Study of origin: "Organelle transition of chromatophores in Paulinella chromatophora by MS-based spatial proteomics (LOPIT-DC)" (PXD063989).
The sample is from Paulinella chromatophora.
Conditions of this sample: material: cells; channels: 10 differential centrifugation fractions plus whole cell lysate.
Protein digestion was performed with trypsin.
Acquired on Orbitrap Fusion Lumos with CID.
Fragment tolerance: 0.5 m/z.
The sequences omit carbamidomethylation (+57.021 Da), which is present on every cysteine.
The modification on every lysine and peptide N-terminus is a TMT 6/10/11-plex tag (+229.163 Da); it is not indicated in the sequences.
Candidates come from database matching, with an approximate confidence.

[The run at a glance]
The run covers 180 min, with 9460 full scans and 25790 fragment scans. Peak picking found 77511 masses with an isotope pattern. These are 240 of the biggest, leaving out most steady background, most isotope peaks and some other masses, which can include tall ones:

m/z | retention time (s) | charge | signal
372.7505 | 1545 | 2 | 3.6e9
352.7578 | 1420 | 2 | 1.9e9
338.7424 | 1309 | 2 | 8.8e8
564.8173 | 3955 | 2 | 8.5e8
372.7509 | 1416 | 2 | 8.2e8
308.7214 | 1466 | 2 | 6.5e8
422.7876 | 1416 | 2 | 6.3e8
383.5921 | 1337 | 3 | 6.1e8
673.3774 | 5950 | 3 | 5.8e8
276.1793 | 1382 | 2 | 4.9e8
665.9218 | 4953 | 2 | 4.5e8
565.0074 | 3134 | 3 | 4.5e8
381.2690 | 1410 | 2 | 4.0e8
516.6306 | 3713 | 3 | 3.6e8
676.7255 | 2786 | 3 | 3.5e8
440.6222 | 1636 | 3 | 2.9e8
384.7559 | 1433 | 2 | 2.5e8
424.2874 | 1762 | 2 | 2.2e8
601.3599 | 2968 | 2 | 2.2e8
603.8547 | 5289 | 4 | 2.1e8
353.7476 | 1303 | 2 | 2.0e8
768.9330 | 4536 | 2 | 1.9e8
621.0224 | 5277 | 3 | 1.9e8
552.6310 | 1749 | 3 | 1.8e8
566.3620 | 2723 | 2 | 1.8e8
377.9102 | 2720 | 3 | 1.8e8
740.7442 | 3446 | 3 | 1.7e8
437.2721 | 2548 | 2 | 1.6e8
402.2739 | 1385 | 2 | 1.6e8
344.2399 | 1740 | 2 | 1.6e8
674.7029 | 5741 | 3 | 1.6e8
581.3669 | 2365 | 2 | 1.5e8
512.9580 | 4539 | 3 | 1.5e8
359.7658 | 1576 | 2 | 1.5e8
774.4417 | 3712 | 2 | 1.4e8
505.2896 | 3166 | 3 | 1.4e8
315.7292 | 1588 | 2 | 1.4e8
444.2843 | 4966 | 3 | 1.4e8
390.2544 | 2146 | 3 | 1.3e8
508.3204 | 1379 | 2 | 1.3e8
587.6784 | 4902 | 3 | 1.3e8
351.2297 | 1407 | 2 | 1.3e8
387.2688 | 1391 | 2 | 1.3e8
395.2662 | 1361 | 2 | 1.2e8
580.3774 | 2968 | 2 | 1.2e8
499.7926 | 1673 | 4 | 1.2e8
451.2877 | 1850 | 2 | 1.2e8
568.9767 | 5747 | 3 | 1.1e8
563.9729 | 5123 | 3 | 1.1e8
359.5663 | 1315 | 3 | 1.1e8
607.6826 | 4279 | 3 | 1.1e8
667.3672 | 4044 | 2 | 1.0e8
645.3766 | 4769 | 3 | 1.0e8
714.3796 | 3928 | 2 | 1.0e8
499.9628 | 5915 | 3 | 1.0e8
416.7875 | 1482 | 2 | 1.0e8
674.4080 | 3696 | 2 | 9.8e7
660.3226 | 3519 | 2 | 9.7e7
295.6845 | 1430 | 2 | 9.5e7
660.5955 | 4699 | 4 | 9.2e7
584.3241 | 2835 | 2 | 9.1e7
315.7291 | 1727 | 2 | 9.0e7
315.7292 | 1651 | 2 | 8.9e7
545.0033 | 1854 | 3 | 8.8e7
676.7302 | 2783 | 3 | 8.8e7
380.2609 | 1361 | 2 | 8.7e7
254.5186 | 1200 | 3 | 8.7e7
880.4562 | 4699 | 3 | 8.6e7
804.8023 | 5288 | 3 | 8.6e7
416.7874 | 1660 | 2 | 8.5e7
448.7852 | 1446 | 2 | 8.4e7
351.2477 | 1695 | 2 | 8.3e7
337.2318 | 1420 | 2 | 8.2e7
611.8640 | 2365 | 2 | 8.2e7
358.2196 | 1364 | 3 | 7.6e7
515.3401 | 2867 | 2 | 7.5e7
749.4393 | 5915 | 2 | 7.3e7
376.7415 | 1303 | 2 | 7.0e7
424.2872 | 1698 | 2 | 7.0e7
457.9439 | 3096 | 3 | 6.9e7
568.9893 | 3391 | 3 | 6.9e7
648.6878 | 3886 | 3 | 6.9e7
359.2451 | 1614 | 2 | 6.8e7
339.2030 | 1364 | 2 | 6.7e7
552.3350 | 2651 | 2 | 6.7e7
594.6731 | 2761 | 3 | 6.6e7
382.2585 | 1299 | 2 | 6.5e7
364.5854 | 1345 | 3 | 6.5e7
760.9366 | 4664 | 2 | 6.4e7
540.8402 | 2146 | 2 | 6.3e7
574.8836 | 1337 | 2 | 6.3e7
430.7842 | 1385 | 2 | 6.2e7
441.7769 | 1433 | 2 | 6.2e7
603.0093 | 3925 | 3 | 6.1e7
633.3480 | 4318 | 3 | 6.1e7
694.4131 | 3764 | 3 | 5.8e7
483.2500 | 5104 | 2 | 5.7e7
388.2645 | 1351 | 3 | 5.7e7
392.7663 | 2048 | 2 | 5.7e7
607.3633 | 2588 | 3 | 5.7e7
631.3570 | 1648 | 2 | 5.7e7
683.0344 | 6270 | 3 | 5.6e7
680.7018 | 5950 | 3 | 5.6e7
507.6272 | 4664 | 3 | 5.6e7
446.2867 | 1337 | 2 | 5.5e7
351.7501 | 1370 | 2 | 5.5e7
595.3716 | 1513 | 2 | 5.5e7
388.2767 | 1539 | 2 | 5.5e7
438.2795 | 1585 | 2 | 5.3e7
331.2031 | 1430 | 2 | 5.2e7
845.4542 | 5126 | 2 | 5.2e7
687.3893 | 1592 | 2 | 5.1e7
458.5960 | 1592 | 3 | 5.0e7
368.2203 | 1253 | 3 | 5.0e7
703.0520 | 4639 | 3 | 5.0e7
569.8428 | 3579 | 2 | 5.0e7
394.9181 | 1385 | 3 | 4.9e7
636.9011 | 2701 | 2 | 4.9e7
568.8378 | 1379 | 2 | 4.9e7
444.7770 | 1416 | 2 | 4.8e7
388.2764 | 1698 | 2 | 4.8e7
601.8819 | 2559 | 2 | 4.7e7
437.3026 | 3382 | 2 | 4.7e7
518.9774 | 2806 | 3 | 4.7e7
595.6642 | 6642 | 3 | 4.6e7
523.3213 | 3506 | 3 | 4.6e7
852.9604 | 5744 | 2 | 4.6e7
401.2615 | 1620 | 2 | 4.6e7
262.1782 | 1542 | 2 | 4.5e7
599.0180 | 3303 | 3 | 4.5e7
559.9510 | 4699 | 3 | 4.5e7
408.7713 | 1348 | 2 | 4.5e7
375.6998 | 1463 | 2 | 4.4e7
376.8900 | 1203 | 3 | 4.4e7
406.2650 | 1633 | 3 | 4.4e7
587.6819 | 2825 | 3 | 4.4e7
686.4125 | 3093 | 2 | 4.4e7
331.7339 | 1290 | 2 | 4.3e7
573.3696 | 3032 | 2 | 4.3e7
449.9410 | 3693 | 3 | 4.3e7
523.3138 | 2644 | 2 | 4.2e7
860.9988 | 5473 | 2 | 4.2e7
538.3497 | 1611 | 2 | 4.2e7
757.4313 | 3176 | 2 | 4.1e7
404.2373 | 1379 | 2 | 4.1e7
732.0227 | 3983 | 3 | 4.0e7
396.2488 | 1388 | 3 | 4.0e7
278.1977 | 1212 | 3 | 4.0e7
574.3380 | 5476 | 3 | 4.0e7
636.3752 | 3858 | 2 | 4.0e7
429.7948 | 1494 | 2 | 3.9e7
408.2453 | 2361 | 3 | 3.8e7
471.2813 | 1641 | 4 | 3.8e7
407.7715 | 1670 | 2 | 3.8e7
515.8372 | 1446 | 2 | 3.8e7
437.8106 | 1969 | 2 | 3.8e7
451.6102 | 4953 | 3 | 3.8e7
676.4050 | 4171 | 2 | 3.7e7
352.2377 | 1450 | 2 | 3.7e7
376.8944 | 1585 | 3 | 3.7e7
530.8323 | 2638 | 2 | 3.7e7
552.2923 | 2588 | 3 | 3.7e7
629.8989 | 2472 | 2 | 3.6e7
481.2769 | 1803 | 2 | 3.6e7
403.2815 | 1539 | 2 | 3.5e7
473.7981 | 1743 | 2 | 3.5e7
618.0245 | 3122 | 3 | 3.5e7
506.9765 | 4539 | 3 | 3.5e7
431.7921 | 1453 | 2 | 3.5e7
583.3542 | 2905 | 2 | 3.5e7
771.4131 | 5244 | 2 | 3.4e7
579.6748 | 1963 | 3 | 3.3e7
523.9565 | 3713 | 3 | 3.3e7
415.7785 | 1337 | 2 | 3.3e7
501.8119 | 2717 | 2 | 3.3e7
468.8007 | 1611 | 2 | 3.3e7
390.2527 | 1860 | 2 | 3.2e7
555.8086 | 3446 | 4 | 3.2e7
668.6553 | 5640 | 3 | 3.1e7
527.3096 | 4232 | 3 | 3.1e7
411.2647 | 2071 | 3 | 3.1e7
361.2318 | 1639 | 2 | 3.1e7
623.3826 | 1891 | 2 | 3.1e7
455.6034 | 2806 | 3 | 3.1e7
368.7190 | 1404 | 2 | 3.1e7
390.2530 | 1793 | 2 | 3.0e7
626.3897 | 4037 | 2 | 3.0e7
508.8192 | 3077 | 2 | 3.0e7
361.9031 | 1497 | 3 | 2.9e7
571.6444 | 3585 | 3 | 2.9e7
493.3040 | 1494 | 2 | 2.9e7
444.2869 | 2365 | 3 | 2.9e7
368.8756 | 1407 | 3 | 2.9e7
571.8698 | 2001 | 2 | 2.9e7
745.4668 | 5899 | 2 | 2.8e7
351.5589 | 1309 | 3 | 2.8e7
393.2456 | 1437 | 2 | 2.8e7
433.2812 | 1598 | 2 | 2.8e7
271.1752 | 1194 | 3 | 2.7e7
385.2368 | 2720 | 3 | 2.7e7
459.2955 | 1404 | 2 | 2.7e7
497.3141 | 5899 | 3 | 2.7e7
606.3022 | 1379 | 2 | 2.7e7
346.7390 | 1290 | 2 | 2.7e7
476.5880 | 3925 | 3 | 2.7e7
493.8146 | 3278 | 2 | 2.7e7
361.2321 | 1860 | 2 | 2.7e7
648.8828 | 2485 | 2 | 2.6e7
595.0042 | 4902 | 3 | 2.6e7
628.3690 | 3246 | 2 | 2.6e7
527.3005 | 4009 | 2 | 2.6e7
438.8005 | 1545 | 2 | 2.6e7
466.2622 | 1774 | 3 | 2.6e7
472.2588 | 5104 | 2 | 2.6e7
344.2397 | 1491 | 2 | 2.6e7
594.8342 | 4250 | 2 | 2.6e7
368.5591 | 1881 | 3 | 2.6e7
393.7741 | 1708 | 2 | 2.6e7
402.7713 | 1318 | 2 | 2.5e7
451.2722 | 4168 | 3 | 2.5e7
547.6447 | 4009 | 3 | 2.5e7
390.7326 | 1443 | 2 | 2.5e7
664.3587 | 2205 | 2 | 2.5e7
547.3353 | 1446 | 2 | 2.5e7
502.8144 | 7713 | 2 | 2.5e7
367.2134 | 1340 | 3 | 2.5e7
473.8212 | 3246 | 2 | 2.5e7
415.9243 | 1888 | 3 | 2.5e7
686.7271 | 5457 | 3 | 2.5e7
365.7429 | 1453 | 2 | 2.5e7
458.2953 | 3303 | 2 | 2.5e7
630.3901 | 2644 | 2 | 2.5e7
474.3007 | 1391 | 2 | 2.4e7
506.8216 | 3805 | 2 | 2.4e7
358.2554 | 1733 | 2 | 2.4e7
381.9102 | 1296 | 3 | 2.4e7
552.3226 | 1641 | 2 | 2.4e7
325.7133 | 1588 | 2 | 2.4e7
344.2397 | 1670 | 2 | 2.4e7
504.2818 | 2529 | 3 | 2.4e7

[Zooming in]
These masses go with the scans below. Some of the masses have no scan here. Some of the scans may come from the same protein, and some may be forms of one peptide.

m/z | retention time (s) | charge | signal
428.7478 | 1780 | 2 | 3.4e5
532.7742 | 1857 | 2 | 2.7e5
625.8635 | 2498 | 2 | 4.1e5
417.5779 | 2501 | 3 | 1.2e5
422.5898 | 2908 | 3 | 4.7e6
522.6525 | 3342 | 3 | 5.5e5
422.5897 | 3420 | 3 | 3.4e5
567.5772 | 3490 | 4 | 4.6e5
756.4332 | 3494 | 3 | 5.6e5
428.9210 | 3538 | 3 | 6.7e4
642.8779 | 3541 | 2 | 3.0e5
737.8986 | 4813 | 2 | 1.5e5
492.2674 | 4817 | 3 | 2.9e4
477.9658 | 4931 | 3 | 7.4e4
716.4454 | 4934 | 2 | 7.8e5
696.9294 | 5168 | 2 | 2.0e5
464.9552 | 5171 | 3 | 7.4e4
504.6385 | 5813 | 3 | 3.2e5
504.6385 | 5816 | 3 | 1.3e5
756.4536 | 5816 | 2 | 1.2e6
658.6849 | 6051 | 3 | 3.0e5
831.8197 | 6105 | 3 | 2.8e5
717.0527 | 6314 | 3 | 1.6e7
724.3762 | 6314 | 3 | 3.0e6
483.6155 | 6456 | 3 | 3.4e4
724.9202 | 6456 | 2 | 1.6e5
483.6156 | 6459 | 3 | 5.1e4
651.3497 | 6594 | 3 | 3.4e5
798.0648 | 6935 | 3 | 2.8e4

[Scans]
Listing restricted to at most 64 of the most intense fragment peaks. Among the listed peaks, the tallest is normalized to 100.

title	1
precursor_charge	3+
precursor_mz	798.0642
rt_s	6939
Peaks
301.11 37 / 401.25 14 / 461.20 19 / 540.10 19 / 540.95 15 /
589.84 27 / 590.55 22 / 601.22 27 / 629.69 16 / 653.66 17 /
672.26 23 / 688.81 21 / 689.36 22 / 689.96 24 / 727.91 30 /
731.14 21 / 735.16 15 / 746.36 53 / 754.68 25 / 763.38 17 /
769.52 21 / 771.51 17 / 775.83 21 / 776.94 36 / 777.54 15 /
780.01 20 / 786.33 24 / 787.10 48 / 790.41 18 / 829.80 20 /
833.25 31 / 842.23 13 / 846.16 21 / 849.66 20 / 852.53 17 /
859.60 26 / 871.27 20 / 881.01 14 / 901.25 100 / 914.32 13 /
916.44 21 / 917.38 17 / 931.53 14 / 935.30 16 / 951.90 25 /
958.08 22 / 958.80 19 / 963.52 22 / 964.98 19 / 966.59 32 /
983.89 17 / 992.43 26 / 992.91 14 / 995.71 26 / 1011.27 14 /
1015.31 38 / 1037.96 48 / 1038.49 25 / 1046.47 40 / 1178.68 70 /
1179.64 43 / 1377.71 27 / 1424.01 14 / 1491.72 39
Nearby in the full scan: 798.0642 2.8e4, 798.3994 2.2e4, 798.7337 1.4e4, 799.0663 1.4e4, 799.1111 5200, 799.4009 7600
Fragment assignments: 301.11 y3 | 461.20 y4 | 901.25 y8 | 1015.31 y9 | 916.44 b6 | 1178.68 b8 | 653.66 b9 2+ | 1377.71 b10 | 1491.72 b11 | 746.36 b11 2+ | 852.53 b13 2+ | 966.59 b15 2+ | 1046.47 b16 2+ | 689.36 b10 2+ or y6 | 1179.64 b8 isotope
Best candidate: VLQAFQYVQANPDEVCPAN (confidence 90%)
Source protein: thioredoxin-dependent peroxiredoxin (PCC_0046, B1X3I7, Paulinella chromatophora)

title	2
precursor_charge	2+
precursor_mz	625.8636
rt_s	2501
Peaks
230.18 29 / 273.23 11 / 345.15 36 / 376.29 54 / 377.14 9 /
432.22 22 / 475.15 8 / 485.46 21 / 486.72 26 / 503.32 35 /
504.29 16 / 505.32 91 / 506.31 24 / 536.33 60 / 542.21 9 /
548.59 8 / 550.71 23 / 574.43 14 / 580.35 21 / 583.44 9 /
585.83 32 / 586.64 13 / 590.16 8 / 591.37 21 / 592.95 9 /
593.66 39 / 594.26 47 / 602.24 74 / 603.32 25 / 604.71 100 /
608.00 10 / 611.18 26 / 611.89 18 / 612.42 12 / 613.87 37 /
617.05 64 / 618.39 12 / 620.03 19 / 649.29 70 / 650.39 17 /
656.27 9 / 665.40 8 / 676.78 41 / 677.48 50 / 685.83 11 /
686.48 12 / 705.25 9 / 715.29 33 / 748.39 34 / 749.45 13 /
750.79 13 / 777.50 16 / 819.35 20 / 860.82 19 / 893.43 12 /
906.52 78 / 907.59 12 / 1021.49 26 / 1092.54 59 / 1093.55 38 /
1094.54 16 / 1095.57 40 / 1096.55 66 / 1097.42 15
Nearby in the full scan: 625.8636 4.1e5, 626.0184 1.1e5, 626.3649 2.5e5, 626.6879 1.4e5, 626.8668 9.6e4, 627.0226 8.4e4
Fragment assignments: 376.29 y1 | 536.33 y2 | 649.29 y3 | 748.39 y4 | 819.35 y5 | 906.52 y6 | 345.15 b1 | 432.22 b2 | 503.32 b3 | 602.24 b4 | 715.29 b5 | 475.15 a3 | 617.05 prec-H2O 2+ | 377.14 y1 isotope | 504.29 b3 isotope | 603.32 b4 isotope | 650.39 y3 isotope | 749.45 y4 isotope | 907.59 y6 isotope
Best candidate: DSAVLCK (confidence 95%)
Source protein: DNA-directed RNA polymerase subunit beta'' (rpoC2, B1X3M8, Paulinella chromatophora)

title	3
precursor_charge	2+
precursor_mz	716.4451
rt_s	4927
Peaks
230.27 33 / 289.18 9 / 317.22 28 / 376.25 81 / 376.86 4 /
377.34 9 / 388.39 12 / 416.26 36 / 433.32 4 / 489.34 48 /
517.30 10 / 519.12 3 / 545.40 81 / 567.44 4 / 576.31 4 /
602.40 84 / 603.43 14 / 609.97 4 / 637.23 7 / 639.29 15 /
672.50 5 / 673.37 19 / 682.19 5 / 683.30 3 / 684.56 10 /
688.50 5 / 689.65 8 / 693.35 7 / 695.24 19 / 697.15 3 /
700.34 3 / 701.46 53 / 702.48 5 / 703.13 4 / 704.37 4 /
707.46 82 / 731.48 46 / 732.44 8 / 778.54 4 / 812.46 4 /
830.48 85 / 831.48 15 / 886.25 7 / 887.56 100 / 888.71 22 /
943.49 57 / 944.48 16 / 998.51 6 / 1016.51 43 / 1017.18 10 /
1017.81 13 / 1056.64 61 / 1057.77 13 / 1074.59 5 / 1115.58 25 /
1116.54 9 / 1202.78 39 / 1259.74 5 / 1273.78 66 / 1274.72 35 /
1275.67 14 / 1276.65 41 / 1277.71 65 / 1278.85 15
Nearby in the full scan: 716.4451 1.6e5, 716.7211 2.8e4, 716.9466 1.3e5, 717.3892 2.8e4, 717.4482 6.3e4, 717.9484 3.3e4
Fragment assignments: 376.25 y1 | 489.34 y2 | 602.40 y3 | 731.48 y4 | 887.56 y6 | 1016.51 y7 | 1115.58 y8 | 317.22 b1 | 416.26 b2 | 545.40 b3 | 701.46 b5 | 943.49 b7 | 1056.64 b8 | 998.51 y7-H2O | 289.18 a1 | 388.39 a2 | 517.30 a3 | 673.37 a5 | 830.48 y5 or b6 | 707.46 prec-H2O 2+ | 603.43 y3 isotope | 702.48 b5 isotope | 732.44 y4 isotope | 888.71 y6 isotope | 944.48 b7 isotope | 1057.77 b8 isotope | 1116.54 y8 isotope
Best candidate: SVEGVELLK (confidence 99%)
Source protein: DNA-directed RNA polymerase subunit beta'' (rpoC2, B1X3M8, Paulinella chromatophora)

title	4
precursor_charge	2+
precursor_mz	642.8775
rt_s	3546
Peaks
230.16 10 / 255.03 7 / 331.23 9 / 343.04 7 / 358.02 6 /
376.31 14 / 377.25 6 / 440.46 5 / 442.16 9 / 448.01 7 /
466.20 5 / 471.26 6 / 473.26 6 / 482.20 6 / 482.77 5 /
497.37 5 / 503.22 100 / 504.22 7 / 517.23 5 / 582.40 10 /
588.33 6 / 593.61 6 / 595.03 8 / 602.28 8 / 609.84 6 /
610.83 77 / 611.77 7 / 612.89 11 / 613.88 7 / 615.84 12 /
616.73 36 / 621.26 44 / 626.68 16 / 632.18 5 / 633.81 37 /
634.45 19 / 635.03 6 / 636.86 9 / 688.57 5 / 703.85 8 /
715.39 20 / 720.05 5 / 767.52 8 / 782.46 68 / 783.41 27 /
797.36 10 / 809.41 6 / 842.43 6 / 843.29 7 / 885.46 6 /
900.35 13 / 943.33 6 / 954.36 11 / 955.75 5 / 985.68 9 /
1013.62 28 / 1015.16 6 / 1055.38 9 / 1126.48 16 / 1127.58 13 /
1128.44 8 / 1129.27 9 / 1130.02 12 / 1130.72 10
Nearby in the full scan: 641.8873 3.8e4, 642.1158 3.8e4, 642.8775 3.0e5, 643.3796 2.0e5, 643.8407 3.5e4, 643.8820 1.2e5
Fragment assignments: 442.16 y4 | 782.46 y7 | 954.36 y9 | 331.23 b1 | 503.22 b3 | 715.39 b5 | 843.29 b6 | 900.35 b7 | 1013.62 b8 | 255.03 y2-NH3 | 588.33 a4 | 633.81 prec-H2O 2+ | 504.22 b3 isotope | 783.41 y7 isotope
Best candidate: TGDIVQGLPR (confidence 99%)
Source protein: DNA-directed RNA polymerase subunit beta'' (rpoC2, B1X3M8, Paulinella chromatophora)

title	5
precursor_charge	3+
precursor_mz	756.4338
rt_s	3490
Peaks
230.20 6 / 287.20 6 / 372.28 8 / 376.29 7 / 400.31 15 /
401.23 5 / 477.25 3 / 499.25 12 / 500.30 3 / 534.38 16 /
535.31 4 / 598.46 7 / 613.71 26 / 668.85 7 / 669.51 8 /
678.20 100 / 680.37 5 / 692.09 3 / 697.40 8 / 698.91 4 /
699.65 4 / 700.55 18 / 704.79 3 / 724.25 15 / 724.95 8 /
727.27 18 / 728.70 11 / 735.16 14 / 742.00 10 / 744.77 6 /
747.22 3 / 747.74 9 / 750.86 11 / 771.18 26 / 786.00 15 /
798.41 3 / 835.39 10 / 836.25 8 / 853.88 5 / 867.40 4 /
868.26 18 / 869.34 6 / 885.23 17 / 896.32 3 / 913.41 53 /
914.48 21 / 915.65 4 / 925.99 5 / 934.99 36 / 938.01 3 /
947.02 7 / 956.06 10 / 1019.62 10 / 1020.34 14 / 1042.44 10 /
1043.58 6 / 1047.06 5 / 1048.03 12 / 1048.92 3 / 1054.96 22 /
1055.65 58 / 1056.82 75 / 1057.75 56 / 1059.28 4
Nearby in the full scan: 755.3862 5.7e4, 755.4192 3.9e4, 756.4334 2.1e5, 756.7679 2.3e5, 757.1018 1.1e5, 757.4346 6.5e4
Fragment assignments: 376.29 y1 | 477.25 y2 | 534.38 y3 | 697.40 y4 | 868.26 y6 | 613.71 y7 2+ | 678.20 y8 2+ | 735.16 y9 2+ | 771.18 y10 2+ | 835.39 y11 2+ | 885.23 y12 2+ | 934.99 y13 2+ | 287.20 b1 | 400.31 b2 | 499.25 b3 | 598.46 b4 | 727.27 b5 | 798.41 b6 | 913.41 b7 | 1042.44 b8 | 700.55 b9 2+ | 728.70 b10 2+ | 786.00 b11 2+ | 867.40 b12 2+ | 680.37 y4-NH3 | 372.28 a2 | 401.23 b2 isotope | 500.30 b3 isotope | 535.31 y3 isotope | 869.34 y6 isotope | 914.48 b7 isotope | 1043.58 b8 isotope
Best candidate: GIVVEADEKGNYGTK (confidence 99%)
Source protein: DNA-directed RNA polymerase subunit beta'' (rpoC2, B1X3M8, Paulinella chromatophora)

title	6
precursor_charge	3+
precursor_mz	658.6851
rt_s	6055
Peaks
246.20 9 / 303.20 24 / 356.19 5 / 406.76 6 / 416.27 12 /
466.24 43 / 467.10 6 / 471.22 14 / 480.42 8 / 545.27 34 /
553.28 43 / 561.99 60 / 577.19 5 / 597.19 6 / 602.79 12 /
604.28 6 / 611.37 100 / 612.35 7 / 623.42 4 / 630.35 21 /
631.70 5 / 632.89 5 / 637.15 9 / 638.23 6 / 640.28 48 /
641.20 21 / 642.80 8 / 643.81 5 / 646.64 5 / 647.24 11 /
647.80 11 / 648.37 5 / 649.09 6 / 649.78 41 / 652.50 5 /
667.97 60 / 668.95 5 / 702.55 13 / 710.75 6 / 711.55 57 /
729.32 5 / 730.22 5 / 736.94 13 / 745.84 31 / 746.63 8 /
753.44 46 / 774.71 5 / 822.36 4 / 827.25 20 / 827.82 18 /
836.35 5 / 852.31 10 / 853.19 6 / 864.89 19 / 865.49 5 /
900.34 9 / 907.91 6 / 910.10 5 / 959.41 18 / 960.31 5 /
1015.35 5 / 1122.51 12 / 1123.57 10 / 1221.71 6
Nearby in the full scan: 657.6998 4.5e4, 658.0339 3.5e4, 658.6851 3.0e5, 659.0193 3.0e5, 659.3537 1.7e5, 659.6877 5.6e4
Fragment assignments: 246.20 y2 | 303.20 y3 | 466.24 y4 | 553.28 y5 | 640.28 y6 | 753.44 y7 | 852.31 y8 | 416.27 b2 | 630.35 b4 | 729.32 b5 | 959.41 b7 | 480.42 b7 2+ | 1122.51 b8 | 561.99 b8 2+ | 1221.71 b9 | 611.37 b9 2+ | 667.97 b10 2+ | 711.55 b11 2+ | 836.35 b13 2+ | 864.89 b14 2+ | 900.34 b15 2+ | 702.55 b11-H2O 2+ | 745.84 b12-H2O 2+ | 602.79 b9-H2O 2+ or b9-NH3 2+ | 467.10 y4 isotope | 641.20 y6 isotope | 853.19 y8 isotope | 960.31 b7 isotope | 1123.57 b8 isotope
Best candidate: EGLTVTEYVISSYGAR (confidence 99%)
Source protein: DNA-directed RNA polymerase subunit beta'' (rpoC2, B1X3M8, Paulinella chromatophora)

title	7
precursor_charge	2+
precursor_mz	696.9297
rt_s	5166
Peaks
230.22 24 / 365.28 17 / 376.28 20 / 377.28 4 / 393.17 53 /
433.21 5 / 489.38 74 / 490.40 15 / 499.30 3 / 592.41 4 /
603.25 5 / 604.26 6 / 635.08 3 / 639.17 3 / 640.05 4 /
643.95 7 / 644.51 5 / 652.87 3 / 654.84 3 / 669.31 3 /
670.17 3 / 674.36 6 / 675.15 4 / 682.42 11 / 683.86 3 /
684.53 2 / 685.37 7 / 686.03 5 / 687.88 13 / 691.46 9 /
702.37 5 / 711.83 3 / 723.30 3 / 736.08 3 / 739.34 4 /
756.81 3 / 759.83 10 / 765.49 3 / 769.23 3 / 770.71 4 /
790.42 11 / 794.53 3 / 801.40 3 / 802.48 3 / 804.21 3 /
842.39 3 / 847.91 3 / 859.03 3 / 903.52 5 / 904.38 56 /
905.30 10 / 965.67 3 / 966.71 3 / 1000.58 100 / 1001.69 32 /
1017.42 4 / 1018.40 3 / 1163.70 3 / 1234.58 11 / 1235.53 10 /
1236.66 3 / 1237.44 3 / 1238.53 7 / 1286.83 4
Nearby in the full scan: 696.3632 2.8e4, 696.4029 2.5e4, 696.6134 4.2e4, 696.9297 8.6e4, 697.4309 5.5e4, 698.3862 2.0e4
Fragment assignments: 376.28 y1 | 489.38 y2 | 604.26 y3 | 691.46 y4 | 790.42 y5 | 903.52 y6 | 1000.58 y7 | 393.17 b1 | 603.25 b3 | 702.37 b4 | 904.38 b6 | 1017.42 b7 | 365.28 a1 | 687.88 prec-H2O 2+ | 377.28 y1 isotope | 905.30 b6 isotope | 1001.69 y7 isotope | 1018.40 b7 isotope
Best candidate: YPLVSDLK (confidence 99%)
Source protein: thioredoxin-dependent peroxiredoxin (PCC_0046, B1X3I7, Paulinella chromatophora)

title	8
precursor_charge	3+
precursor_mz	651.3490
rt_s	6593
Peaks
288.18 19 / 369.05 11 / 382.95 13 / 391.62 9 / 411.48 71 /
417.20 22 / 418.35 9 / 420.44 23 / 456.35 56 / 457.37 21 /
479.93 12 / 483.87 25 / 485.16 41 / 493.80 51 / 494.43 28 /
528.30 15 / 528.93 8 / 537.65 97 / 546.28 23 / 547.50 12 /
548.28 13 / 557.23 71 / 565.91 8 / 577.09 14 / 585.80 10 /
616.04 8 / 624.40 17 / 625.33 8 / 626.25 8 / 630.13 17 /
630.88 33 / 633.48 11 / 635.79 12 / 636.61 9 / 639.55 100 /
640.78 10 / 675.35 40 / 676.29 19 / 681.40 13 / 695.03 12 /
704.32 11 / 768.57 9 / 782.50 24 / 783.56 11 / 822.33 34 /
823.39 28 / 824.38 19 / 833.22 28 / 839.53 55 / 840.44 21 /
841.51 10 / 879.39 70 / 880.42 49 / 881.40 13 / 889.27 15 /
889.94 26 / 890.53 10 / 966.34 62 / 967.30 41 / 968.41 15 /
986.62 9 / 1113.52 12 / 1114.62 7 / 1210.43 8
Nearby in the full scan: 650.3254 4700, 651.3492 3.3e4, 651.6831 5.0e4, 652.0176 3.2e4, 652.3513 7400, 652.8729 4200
Fragment assignments: 288.18 y2 | 417.20 y3 | 546.28 y4 | 675.35 y5 | 822.33 y6 | 879.39 y7 | 966.34 y8 | 483.87 y8 2+ | 1113.52 y9 | 557.23 y9 2+ | 585.80 y10 2+ | 456.35 b2 | 624.40 b4 | 681.40 b5 | 782.50 b6 | 839.53 b7 | 986.62 b8 | 493.80 b8 2+ | 537.65 b9 2+ | 565.91 b10 2+ | 639.55 b11 2+ | 704.32 b12 2+ | 768.57 b13 2+ | 833.22 b14 2+ | 889.94 b15 2+ | 548.28 y9-H2O 2+ | 695.03 b12-H2O 2+ | 528.30 y4-H2O or b9-H2O 2+ | 418.35 y3 isotope | 457.37 b2 isotope | 625.33 b4 isotope | 676.29 y5 isotope | 783.56 b6 isotope | 840.44 b7 isotope | 880.42 y7 isotope | 967.30 y8 isotope | 1114.62 y9 isotope
Best candidate: LIPAGTGFSGFEEELR (confidence 99%)
Source protein: DNA-directed RNA polymerase subunit beta'' (rpoC2, B1X3M8, Paulinella chromatophora)

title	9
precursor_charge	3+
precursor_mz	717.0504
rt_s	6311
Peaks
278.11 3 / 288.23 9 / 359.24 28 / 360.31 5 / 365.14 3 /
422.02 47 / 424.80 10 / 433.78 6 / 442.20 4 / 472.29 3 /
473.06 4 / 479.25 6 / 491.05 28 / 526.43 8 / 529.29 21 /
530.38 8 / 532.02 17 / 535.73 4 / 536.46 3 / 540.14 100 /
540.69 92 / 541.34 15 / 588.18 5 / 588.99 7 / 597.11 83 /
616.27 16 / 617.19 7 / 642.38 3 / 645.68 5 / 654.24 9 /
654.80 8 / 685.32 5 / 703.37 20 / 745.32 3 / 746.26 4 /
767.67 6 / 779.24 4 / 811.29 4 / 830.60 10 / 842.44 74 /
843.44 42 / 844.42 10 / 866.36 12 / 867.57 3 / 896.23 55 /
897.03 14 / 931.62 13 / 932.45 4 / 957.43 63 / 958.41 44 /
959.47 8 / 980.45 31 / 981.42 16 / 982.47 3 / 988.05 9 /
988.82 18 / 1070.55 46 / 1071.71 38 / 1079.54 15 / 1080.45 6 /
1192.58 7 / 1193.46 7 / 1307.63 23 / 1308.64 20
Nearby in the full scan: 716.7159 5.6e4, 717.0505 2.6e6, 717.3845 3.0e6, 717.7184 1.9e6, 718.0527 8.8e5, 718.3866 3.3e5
Fragment assignments: 288.23 y2 | 359.24 y3 | 472.29 y4 | 745.32 y7 | 842.44 y8 | 422.02 y8 2+ | 957.43 y9 | 479.25 y9 2+ | 1070.55 y10 | 535.73 y10 2+ | 642.38 y12 2+ | 703.37 b5 | 866.36 b6 | 980.45 b7 | 1079.54 b8 | 1192.58 b9 | 597.11 b9 2+ | 1307.63 b10 | 654.24 b10 2+ | 896.23 b15 2+ | 931.62 b16 2+ | 988.05 b17 2+ | 685.32 b5-H2O | 830.60 b14-H2O 2+ | 529.29 y5 or b3 | 616.27 y6 or b4 | 360.31 y3 isotope | 843.44 y8 isotope | 958.41 y9 isotope | 981.42 b7 isotope | 1071.71 y10 isotope | 1080.45 b8 isotope | 1308.64 b10 isotope
Best candidate: DIASSYNVLDPESGIALR (confidence 99%)
Source protein: thioredoxin-dependent peroxiredoxin (PCC_0046, B1X3I7, Paulinella chromatophora)

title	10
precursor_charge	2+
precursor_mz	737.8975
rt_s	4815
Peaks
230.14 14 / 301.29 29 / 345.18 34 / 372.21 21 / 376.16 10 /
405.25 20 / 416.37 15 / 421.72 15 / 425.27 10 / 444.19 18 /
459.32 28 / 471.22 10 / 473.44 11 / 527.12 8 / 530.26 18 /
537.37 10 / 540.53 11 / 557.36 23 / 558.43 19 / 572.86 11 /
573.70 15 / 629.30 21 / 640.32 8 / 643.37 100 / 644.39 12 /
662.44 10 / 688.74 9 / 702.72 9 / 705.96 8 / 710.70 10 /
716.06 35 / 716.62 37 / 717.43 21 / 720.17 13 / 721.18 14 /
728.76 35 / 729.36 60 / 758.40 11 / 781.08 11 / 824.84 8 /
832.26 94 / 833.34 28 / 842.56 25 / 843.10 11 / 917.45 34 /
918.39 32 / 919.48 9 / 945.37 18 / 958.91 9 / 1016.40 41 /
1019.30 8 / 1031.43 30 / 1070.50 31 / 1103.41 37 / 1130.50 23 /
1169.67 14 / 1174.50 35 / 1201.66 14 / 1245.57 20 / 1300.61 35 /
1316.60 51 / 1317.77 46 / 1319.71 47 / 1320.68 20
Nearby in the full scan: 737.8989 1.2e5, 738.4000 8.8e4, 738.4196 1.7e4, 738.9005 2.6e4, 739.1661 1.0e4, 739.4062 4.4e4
Fragment assignments: 459.32 y4 | 530.26 y5 | 643.37 y6 | 758.40 y7 | 918.39 y8 | 1031.43 y9 | 1130.50 y10 | 345.18 b1 | 444.19 b2 | 557.36 b3 | 832.26 b5 | 945.37 b6 | 1016.40 b7 | 1201.66 b9 | 1300.61 b10 | 416.37 a2 | 728.76 prec-H2O 2+ | 644.39 y6 isotope | 833.34 b5 isotope | 919.48 y8 isotope
Best candidate: DVICDLAGQVR (confidence 99%)
Source protein: DNA-directed RNA polymerase subunit beta'' (rpoC2, B1X3M8, Paulinella chromatophora)

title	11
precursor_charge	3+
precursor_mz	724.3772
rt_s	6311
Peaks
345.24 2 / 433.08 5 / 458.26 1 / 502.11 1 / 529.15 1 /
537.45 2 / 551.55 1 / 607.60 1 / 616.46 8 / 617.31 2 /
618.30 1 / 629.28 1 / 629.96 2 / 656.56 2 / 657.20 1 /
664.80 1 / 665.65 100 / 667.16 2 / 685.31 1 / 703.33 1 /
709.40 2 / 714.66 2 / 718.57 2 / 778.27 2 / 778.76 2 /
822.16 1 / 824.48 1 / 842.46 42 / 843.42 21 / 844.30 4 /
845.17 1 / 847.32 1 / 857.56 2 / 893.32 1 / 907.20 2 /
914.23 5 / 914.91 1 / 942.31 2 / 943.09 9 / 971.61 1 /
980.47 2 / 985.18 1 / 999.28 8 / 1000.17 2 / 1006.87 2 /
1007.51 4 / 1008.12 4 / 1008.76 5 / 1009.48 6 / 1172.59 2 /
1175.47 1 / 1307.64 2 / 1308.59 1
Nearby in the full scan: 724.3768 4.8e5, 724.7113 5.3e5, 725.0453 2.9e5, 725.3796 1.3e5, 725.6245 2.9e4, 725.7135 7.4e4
Fragment assignments: no assignments
Best candidate: unidentified

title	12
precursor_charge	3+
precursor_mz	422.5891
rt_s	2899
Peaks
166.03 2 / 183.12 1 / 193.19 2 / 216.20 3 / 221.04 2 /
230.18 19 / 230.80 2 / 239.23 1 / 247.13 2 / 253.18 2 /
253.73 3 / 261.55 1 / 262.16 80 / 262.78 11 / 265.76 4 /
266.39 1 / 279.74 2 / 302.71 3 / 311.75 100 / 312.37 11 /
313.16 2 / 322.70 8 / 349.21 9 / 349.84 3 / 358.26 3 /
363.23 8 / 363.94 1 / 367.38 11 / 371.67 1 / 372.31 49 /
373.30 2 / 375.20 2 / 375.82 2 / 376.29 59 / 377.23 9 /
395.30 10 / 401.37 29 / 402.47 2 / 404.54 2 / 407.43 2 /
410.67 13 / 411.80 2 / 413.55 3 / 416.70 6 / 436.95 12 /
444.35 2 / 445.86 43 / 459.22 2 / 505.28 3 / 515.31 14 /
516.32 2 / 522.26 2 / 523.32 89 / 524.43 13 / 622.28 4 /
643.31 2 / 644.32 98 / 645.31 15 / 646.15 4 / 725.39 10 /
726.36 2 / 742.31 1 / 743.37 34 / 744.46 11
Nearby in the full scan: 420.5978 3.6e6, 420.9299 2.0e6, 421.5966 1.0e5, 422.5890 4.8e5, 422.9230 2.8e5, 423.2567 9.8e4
Fragment assignments: 376.29 y1 | 523.32 y2 | 262.16 y2 2+ | 444.35 b2 | 743.37 b5 | 372.31 b5 2+ | 445.86 b6 2+ | 358.26 y1-H2O | 505.28 y2-H2O | 725.39 b5-H2O | 436.95 b6-H2O 2+ | 377.23 y1 isotope | 524.43 y2 isotope | 726.36 b5-H2O isotope | 744.46 b5 isotope
Best candidate: TIDALM(+15.99)K (confidence 80%)
Source protein: Small ribosomal subunit protein uS10c (rps10, B1X4W5, Paulinella chromatophora), if the peptide is right

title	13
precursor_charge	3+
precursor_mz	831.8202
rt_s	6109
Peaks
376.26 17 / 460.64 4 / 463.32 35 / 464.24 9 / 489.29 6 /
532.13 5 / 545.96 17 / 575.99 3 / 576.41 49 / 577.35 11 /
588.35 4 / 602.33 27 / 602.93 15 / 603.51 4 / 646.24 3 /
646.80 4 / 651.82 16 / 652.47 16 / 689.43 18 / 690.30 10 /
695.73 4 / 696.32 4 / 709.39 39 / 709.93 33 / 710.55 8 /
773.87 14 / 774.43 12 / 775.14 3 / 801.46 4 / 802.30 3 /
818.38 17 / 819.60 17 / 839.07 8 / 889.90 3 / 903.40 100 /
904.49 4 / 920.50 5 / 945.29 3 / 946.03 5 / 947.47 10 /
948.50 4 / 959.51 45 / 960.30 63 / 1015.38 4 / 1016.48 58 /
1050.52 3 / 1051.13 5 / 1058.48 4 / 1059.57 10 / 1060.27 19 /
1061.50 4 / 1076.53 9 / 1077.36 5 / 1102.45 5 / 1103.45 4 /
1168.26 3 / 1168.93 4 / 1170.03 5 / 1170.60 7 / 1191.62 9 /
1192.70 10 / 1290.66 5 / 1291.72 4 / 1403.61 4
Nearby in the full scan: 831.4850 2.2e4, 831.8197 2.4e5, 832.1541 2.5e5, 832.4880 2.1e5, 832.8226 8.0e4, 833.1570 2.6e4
Fragment assignments: 376.26 y1 | 463.32 y2 | 576.41 y3 | 689.43 y4 | 818.38 y5 | 947.47 y6 | 1076.53 y7 | 1191.62 y8 | 1290.66 y9 | 1403.61 y10 | 920.50 b4 | 489.29 b5 2+ | 545.96 b6 2+ | 602.33 b7 2+ | 651.82 b8 2+ | 709.39 b9 2+ | 773.87 b10 2+ | 903.40 b12 2+ | 1016.48 b14 2+ | 801.46 y5-NH3 | 1058.48 y7-H2O | 959.51 b13 2+ or b5-H2O | 464.24 y2 isotope | 577.35 y3 isotope | 690.30 y4 isotope | 948.50 y6 isotope | 1077.36 y7 isotope | 1291.72 y9 isotope
Best candidate: FKGEGLLVDEEEIISK (confidence 99%)
Source protein: DNA-directed RNA polymerase subunit beta'' (rpoC2, B1X3M8, Paulinella chromatophora)

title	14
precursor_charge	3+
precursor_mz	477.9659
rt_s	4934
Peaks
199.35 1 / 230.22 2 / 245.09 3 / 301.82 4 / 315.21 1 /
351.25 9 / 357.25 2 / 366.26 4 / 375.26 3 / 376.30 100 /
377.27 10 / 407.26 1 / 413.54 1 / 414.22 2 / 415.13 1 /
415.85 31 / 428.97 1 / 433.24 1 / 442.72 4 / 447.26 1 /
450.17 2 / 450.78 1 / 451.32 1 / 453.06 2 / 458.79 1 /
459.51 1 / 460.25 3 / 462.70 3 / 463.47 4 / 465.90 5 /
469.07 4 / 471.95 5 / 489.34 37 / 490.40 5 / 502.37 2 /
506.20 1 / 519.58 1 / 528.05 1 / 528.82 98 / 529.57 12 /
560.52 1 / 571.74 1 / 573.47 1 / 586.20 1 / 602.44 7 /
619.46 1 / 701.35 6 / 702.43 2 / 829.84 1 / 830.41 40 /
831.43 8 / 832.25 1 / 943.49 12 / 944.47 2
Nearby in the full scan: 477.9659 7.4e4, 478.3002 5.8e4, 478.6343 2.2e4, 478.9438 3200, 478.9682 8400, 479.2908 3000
Same neutral mass as scan 3, in a different charge state and at about the same time. Shared peaks include scan 3's b5, b7, y1, y2 and y3.
Fragment assignments: 376.30 y1 | 489.34 y2 | 245.09 y2 2+ | 602.44 y3 | 366.26 y4 2+ | 701.35 b5 | 351.25 b5 2+ | 830.41 b6 | 943.49 b7 | 528.82 b8 2+ | 463.47 b7-H2O 2+ | 415.85 y5 2+ or b6 2+ | 377.27 y1 isotope | 490.40 y2 isotope | 702.43 b5 isotope | 831.43 b6 isotope | 944.47 b7 isotope
Best candidate: SVEGVELLK (confidence 98%)
Source protein: DNA-directed RNA polymerase subunit beta'' (rpoC2, B1X3M8, Paulinella chromatophora)

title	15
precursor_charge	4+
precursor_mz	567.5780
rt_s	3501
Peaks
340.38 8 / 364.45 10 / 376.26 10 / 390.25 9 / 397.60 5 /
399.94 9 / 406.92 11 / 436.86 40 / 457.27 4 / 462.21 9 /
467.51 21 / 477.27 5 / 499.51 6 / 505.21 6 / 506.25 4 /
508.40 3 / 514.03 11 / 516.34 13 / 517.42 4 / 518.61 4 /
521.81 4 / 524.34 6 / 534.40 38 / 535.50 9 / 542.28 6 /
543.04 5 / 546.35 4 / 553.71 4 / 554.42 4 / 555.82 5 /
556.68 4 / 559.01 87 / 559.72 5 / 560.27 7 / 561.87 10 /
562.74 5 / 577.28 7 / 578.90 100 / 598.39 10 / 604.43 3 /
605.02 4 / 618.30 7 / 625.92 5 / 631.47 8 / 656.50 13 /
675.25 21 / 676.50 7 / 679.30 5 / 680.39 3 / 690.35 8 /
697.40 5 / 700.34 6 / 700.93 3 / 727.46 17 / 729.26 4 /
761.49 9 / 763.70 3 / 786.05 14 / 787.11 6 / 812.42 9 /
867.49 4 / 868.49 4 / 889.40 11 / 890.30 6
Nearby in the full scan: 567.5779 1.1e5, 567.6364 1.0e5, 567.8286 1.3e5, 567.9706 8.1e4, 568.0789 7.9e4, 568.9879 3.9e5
Same neutral mass as scan 5, in a different charge state and at about the same time. Recurring here: scan 5's b5, b11 2+, b12 2+, y1, y2, y3, y4 and y6.
Fragment assignments: 376.26 y1 | 477.27 y2 | 534.40 y3 | 697.40 y4 | 868.49 y6 | 598.39 b4 | 727.46 b5 | 399.94 b6 2+ | 457.27 b7 2+ | 521.81 b8 2+ | 786.05 b11 2+ | 867.49 b12 2+ | 516.34 y3-H2O | 517.42 y3-H2O isotope | 535.50 y3 isotope
Best candidate: GIVVEADEKGNYGTK (confidence 99%)
Source protein: DNA-directed RNA polymerase subunit beta'' (rpoC2, B1X3M8, Paulinella chromatophora)

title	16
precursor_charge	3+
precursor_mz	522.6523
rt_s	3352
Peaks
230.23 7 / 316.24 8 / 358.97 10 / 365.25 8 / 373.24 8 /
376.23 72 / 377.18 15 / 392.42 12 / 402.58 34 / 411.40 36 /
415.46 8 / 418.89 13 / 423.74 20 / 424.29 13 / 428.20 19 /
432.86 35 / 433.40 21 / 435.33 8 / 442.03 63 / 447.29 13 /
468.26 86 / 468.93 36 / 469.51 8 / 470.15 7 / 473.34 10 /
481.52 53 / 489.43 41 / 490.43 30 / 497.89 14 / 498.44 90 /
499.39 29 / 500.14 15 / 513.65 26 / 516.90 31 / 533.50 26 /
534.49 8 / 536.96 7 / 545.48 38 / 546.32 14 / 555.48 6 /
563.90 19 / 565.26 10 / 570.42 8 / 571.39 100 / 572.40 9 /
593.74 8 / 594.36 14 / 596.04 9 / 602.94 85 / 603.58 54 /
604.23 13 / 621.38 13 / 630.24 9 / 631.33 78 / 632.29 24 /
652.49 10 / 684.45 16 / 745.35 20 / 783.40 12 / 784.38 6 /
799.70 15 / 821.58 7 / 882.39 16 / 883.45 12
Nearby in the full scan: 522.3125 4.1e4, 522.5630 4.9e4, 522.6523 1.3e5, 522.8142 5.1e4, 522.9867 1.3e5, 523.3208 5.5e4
Fragment assignments: 376.23 y1 | 447.29 y2 | 631.33 y4 | 316.24 y4 2+ | 745.35 y5 | 373.24 y5 2+ | 882.39 y6 | 442.03 y6 2+ | 498.44 y7 2+ | 571.39 b3 | 684.45 b4 | 821.58 b5 | 411.40 b5 2+ | 468.26 b6 2+ | 596.04 b9 2+ | 377.18 y1 isotope | 572.40 b3 isotope | 632.29 y4 isotope
Best candidate: IIDIHNPSAK (confidence 95%)
Source protein: Small ribosomal subunit protein uS10c (rps10, B1X4W5, Paulinella chromatophora)

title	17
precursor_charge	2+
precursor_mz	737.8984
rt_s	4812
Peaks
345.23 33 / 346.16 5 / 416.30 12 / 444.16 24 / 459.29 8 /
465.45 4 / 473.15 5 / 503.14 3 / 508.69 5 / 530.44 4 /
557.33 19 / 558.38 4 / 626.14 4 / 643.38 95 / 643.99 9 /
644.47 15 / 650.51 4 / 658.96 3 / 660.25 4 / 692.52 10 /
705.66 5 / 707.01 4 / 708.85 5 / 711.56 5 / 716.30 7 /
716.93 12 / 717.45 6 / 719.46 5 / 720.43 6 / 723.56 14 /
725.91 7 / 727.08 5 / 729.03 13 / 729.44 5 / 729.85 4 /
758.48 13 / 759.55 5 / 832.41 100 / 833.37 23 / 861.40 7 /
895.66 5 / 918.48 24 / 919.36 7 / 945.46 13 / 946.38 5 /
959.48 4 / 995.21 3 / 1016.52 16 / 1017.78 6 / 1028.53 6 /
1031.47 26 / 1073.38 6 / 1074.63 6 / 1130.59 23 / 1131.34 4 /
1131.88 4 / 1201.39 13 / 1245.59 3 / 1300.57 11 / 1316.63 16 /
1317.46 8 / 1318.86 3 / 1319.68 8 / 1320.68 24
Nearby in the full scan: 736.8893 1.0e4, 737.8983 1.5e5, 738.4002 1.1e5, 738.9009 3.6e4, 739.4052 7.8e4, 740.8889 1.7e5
Same precursor as scan 10 and at about the same time. The peaks in common include scan 10's b10, y4, y5, y6, y7, y8, y9 and y10.
Fragment assignments: 459.29 y4 | 530.44 y5 | 643.38 y6 | 758.48 y7 | 918.48 y8 | 1031.47 y9 | 1130.59 y10 | 345.23 b1 | 444.16 b2 | 557.33 b3 | 832.41 b5 | 945.46 b6 | 1016.52 b7 | 1300.57 b10 | 416.30 a2 | 729.03 prec-H2O 2+ | 558.38 b3 isotope | 759.55 y7 isotope | 833.37 b5 isotope | 919.36 y8 isotope | 946.38 b6 isotope
Best candidate: DVICDLAGQVR (confidence 99%)
Source protein: DNA-directed RNA polymerase subunit beta'' (rpoC2, B1X3M8, Paulinella chromatophora)

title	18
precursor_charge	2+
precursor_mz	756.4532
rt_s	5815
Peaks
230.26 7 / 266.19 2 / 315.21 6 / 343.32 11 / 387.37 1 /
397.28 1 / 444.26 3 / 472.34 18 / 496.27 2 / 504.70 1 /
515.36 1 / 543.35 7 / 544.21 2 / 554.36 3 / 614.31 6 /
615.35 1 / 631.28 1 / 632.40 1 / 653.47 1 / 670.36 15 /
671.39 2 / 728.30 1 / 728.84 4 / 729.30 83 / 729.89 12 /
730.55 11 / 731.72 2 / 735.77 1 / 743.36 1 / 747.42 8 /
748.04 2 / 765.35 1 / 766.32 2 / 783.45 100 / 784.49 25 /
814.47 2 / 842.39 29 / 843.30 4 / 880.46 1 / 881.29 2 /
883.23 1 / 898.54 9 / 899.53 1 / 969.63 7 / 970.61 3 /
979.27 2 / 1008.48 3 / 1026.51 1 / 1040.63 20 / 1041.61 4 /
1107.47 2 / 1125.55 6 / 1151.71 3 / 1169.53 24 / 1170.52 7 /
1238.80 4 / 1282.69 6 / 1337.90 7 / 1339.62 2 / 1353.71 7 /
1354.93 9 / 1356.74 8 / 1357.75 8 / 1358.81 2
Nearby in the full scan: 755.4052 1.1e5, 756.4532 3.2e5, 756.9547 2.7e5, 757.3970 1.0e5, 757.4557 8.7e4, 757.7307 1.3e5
Fragment assignments: 670.36 y6 | 783.45 y7 | 898.54 y8 | 969.63 y9 | 1040.63 y10 | 1169.53 y11 | 343.32 b1 | 472.34 b2 | 543.35 b3 | 614.31 b4 | 729.30 b5 | 842.39 b6 | 1125.55 b9 | 1238.80 b10 | 1337.90 b11 | 1151.71 y11-H2O | 1008.48 b8-H2O | 315.21 a1 | 444.26 a2 | 747.42 prec-H2O 2+ | 544.21 b3 isotope | 615.35 b4 isotope | 671.39 y6 isotope | 784.49 y7 isotope | 843.30 b6 isotope | 899.53 y8 isotope | 970.61 y9 isotope | 1041.61 y10 isotope | 1170.52 y11 isotope
Best candidate: IEAADIPSVIVR (confidence 99%)
Source protein: DNA-directed RNA polymerase subunit beta'' (rpoC2, B1X3M8, Paulinella chromatophora)

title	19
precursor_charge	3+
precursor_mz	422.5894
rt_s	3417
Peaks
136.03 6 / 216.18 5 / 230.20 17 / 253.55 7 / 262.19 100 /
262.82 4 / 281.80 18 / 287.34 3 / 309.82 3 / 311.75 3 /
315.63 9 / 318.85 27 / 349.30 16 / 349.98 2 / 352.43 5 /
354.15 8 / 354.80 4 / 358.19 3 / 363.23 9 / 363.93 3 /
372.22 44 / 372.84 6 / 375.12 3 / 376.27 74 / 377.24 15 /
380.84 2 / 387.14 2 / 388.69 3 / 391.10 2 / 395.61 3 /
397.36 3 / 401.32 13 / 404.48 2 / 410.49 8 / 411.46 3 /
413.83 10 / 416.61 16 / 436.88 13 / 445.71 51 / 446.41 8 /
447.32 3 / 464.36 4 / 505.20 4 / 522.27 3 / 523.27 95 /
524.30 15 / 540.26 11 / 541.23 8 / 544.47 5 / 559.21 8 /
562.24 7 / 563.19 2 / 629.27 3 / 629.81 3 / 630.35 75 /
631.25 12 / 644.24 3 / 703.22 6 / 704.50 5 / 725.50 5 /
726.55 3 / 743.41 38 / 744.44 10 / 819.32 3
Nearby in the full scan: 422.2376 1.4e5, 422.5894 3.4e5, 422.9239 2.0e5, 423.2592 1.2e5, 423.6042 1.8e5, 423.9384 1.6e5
Fragment assignments: 376.27 y1 | 523.27 y2 | 262.19 y2 2+ | 318.85 y3 2+ | 354.15 y4 2+ | 559.21 b3 | 630.35 b4 | 315.63 b4 2+ | 743.41 b5 | 372.22 b5 2+ | 445.71 b6 2+ | 363.23 b5-H2O 2+ | 436.88 b6-H2O 2+ | 416.61 prec-H2O 3+ | 377.24 y1 isotope | 524.30 y2 isotope | 631.25 b4 isotope | 744.44 b5 isotope
Best candidate: TIDALM(+15.99)K (confidence 98%)
Source protein: Small ribosomal subunit protein uS10c (rps10, B1X4W5, Paulinella chromatophora)

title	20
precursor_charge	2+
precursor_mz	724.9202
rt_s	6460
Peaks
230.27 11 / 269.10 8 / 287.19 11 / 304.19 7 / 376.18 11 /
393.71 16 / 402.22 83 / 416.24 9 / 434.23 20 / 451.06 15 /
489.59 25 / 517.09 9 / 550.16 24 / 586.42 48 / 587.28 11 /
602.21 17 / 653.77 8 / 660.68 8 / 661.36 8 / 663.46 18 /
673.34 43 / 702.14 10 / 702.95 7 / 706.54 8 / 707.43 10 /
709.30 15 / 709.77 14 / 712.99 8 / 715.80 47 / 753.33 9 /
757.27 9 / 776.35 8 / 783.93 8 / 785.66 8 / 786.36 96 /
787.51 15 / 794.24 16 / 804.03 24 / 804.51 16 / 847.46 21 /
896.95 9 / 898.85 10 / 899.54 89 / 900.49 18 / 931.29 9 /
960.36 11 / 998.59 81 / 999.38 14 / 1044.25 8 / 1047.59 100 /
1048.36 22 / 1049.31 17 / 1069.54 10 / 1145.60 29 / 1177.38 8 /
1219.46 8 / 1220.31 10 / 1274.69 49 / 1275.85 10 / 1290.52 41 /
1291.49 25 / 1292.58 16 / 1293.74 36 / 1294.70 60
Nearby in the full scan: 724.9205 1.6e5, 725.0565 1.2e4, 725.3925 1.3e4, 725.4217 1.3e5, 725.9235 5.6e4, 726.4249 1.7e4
Fragment assignments: 304.19 y2 | 451.06 y3 | 550.16 y4 | 663.46 y5 | 776.35 y6 | 847.46 y7 | 1047.59 y9 | 287.19 b1 | 402.22 b2 | 602.21 b4 | 673.34 b5 | 786.36 b6 | 899.54 b7 | 998.59 b8 | 1145.60 b9 | 1274.69 b10 | 434.23 y3-NH3 | 715.80 prec-H2O 2+ | 787.51 b6 isotope | 900.49 b7 isotope | 1275.85 b10 isotope
Best candidate: GDSLALLVFER (confidence 99%)
Source protein: DNA-directed RNA polymerase subunit beta'' (rpoC2, B1X3M8, Paulinella chromatophora)

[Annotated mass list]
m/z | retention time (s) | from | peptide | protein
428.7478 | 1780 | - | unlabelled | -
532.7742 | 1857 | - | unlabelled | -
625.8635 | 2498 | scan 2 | DSAVLCK | rpoC2
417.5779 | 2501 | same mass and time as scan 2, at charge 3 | DSAVLCK | rpoC2
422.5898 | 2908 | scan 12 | TIDALM(+15.99)K (uncertain) | rps10, if the peptide is right
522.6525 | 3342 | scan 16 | IIDIHNPSAK | rps10
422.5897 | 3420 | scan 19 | TIDALM(+15.99)K | rps10
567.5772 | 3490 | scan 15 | GIVVEADEKGNYGTK | rpoC2
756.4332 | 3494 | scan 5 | GIVVEADEKGNYGTK | rpoC2
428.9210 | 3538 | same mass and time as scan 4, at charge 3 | TGDIVQGLPR | rpoC2
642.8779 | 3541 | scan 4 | TGDIVQGLPR | rpoC2
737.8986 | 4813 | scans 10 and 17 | DVICDLAGQVR | rpoC2
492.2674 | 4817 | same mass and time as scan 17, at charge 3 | DVICDLAGQVR | rpoC2
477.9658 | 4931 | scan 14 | SVEGVELLK | rpoC2
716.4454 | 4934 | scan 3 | SVEGVELLK | rpoC2
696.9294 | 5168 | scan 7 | YPLVSDLK | thioredoxin-dependent peroxiredoxin (B1X3I7)
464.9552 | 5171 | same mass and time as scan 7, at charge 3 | YPLVSDLK | thioredoxin-dependent peroxiredoxin (B1X3I7)
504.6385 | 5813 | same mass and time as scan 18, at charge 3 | IEAADIPSVIVR | rpoC2
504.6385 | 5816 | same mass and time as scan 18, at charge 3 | IEAADIPSVIVR | rpoC2
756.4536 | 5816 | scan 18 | IEAADIPSVIVR | rpoC2
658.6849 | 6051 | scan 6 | EGLTVTEYVISSYGAR | rpoC2
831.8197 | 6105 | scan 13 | FKGEGLLVDEEEIISK | rpoC2
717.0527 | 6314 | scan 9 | DIASSYNVLDPESGIALR | thioredoxin-dependent peroxiredoxin (B1X3I7)
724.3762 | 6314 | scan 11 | unlabelled | -
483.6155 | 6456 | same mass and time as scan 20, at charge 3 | GDSLALLVFER | rpoC2
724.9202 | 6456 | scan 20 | GDSLALLVFER | rpoC2
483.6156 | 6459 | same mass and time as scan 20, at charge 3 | GDSLALLVFER | rpoC2
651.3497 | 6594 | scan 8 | LIPAGTGFSGFEEELR | rpoC2
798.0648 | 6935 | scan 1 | VLQAFQYVQANPDEVCPAN | thioredoxin-dependent peroxiredoxin (B1X3I7)

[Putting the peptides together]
- Scans 1, 7 and 9: 3 peptides of thioredoxin-dependent peroxiredoxin (PCC_0046, B1X3I7, Paulinella chromatophora). These scans cover residues 100-107, 109-126 and 157-175 of its 198 residues.
- Scans 2, 3, 4, 5, 6, 8, 10, 13, 14, 15, 17, 18 and 20: 10 peptides of DNA-directed RNA polymerase subunit beta'' (rpoC2, B1X3M8, Paulinella chromatophora). These scans cover residues 203-218, 257-271, 305-316, 471-481, 731-746, 815-823, 1001-1011, 1014-1023, 1035-1041 and 1255-1270 of its 1372 residues.
- Scans 16 and 19: 2 peptides of Small ribosomal subunit protein uS10c (rps10, B1X4W5, Paulinella chromatophora). These scans cover residues 77-93 of its 106 residues. Scan 12 may belong here too.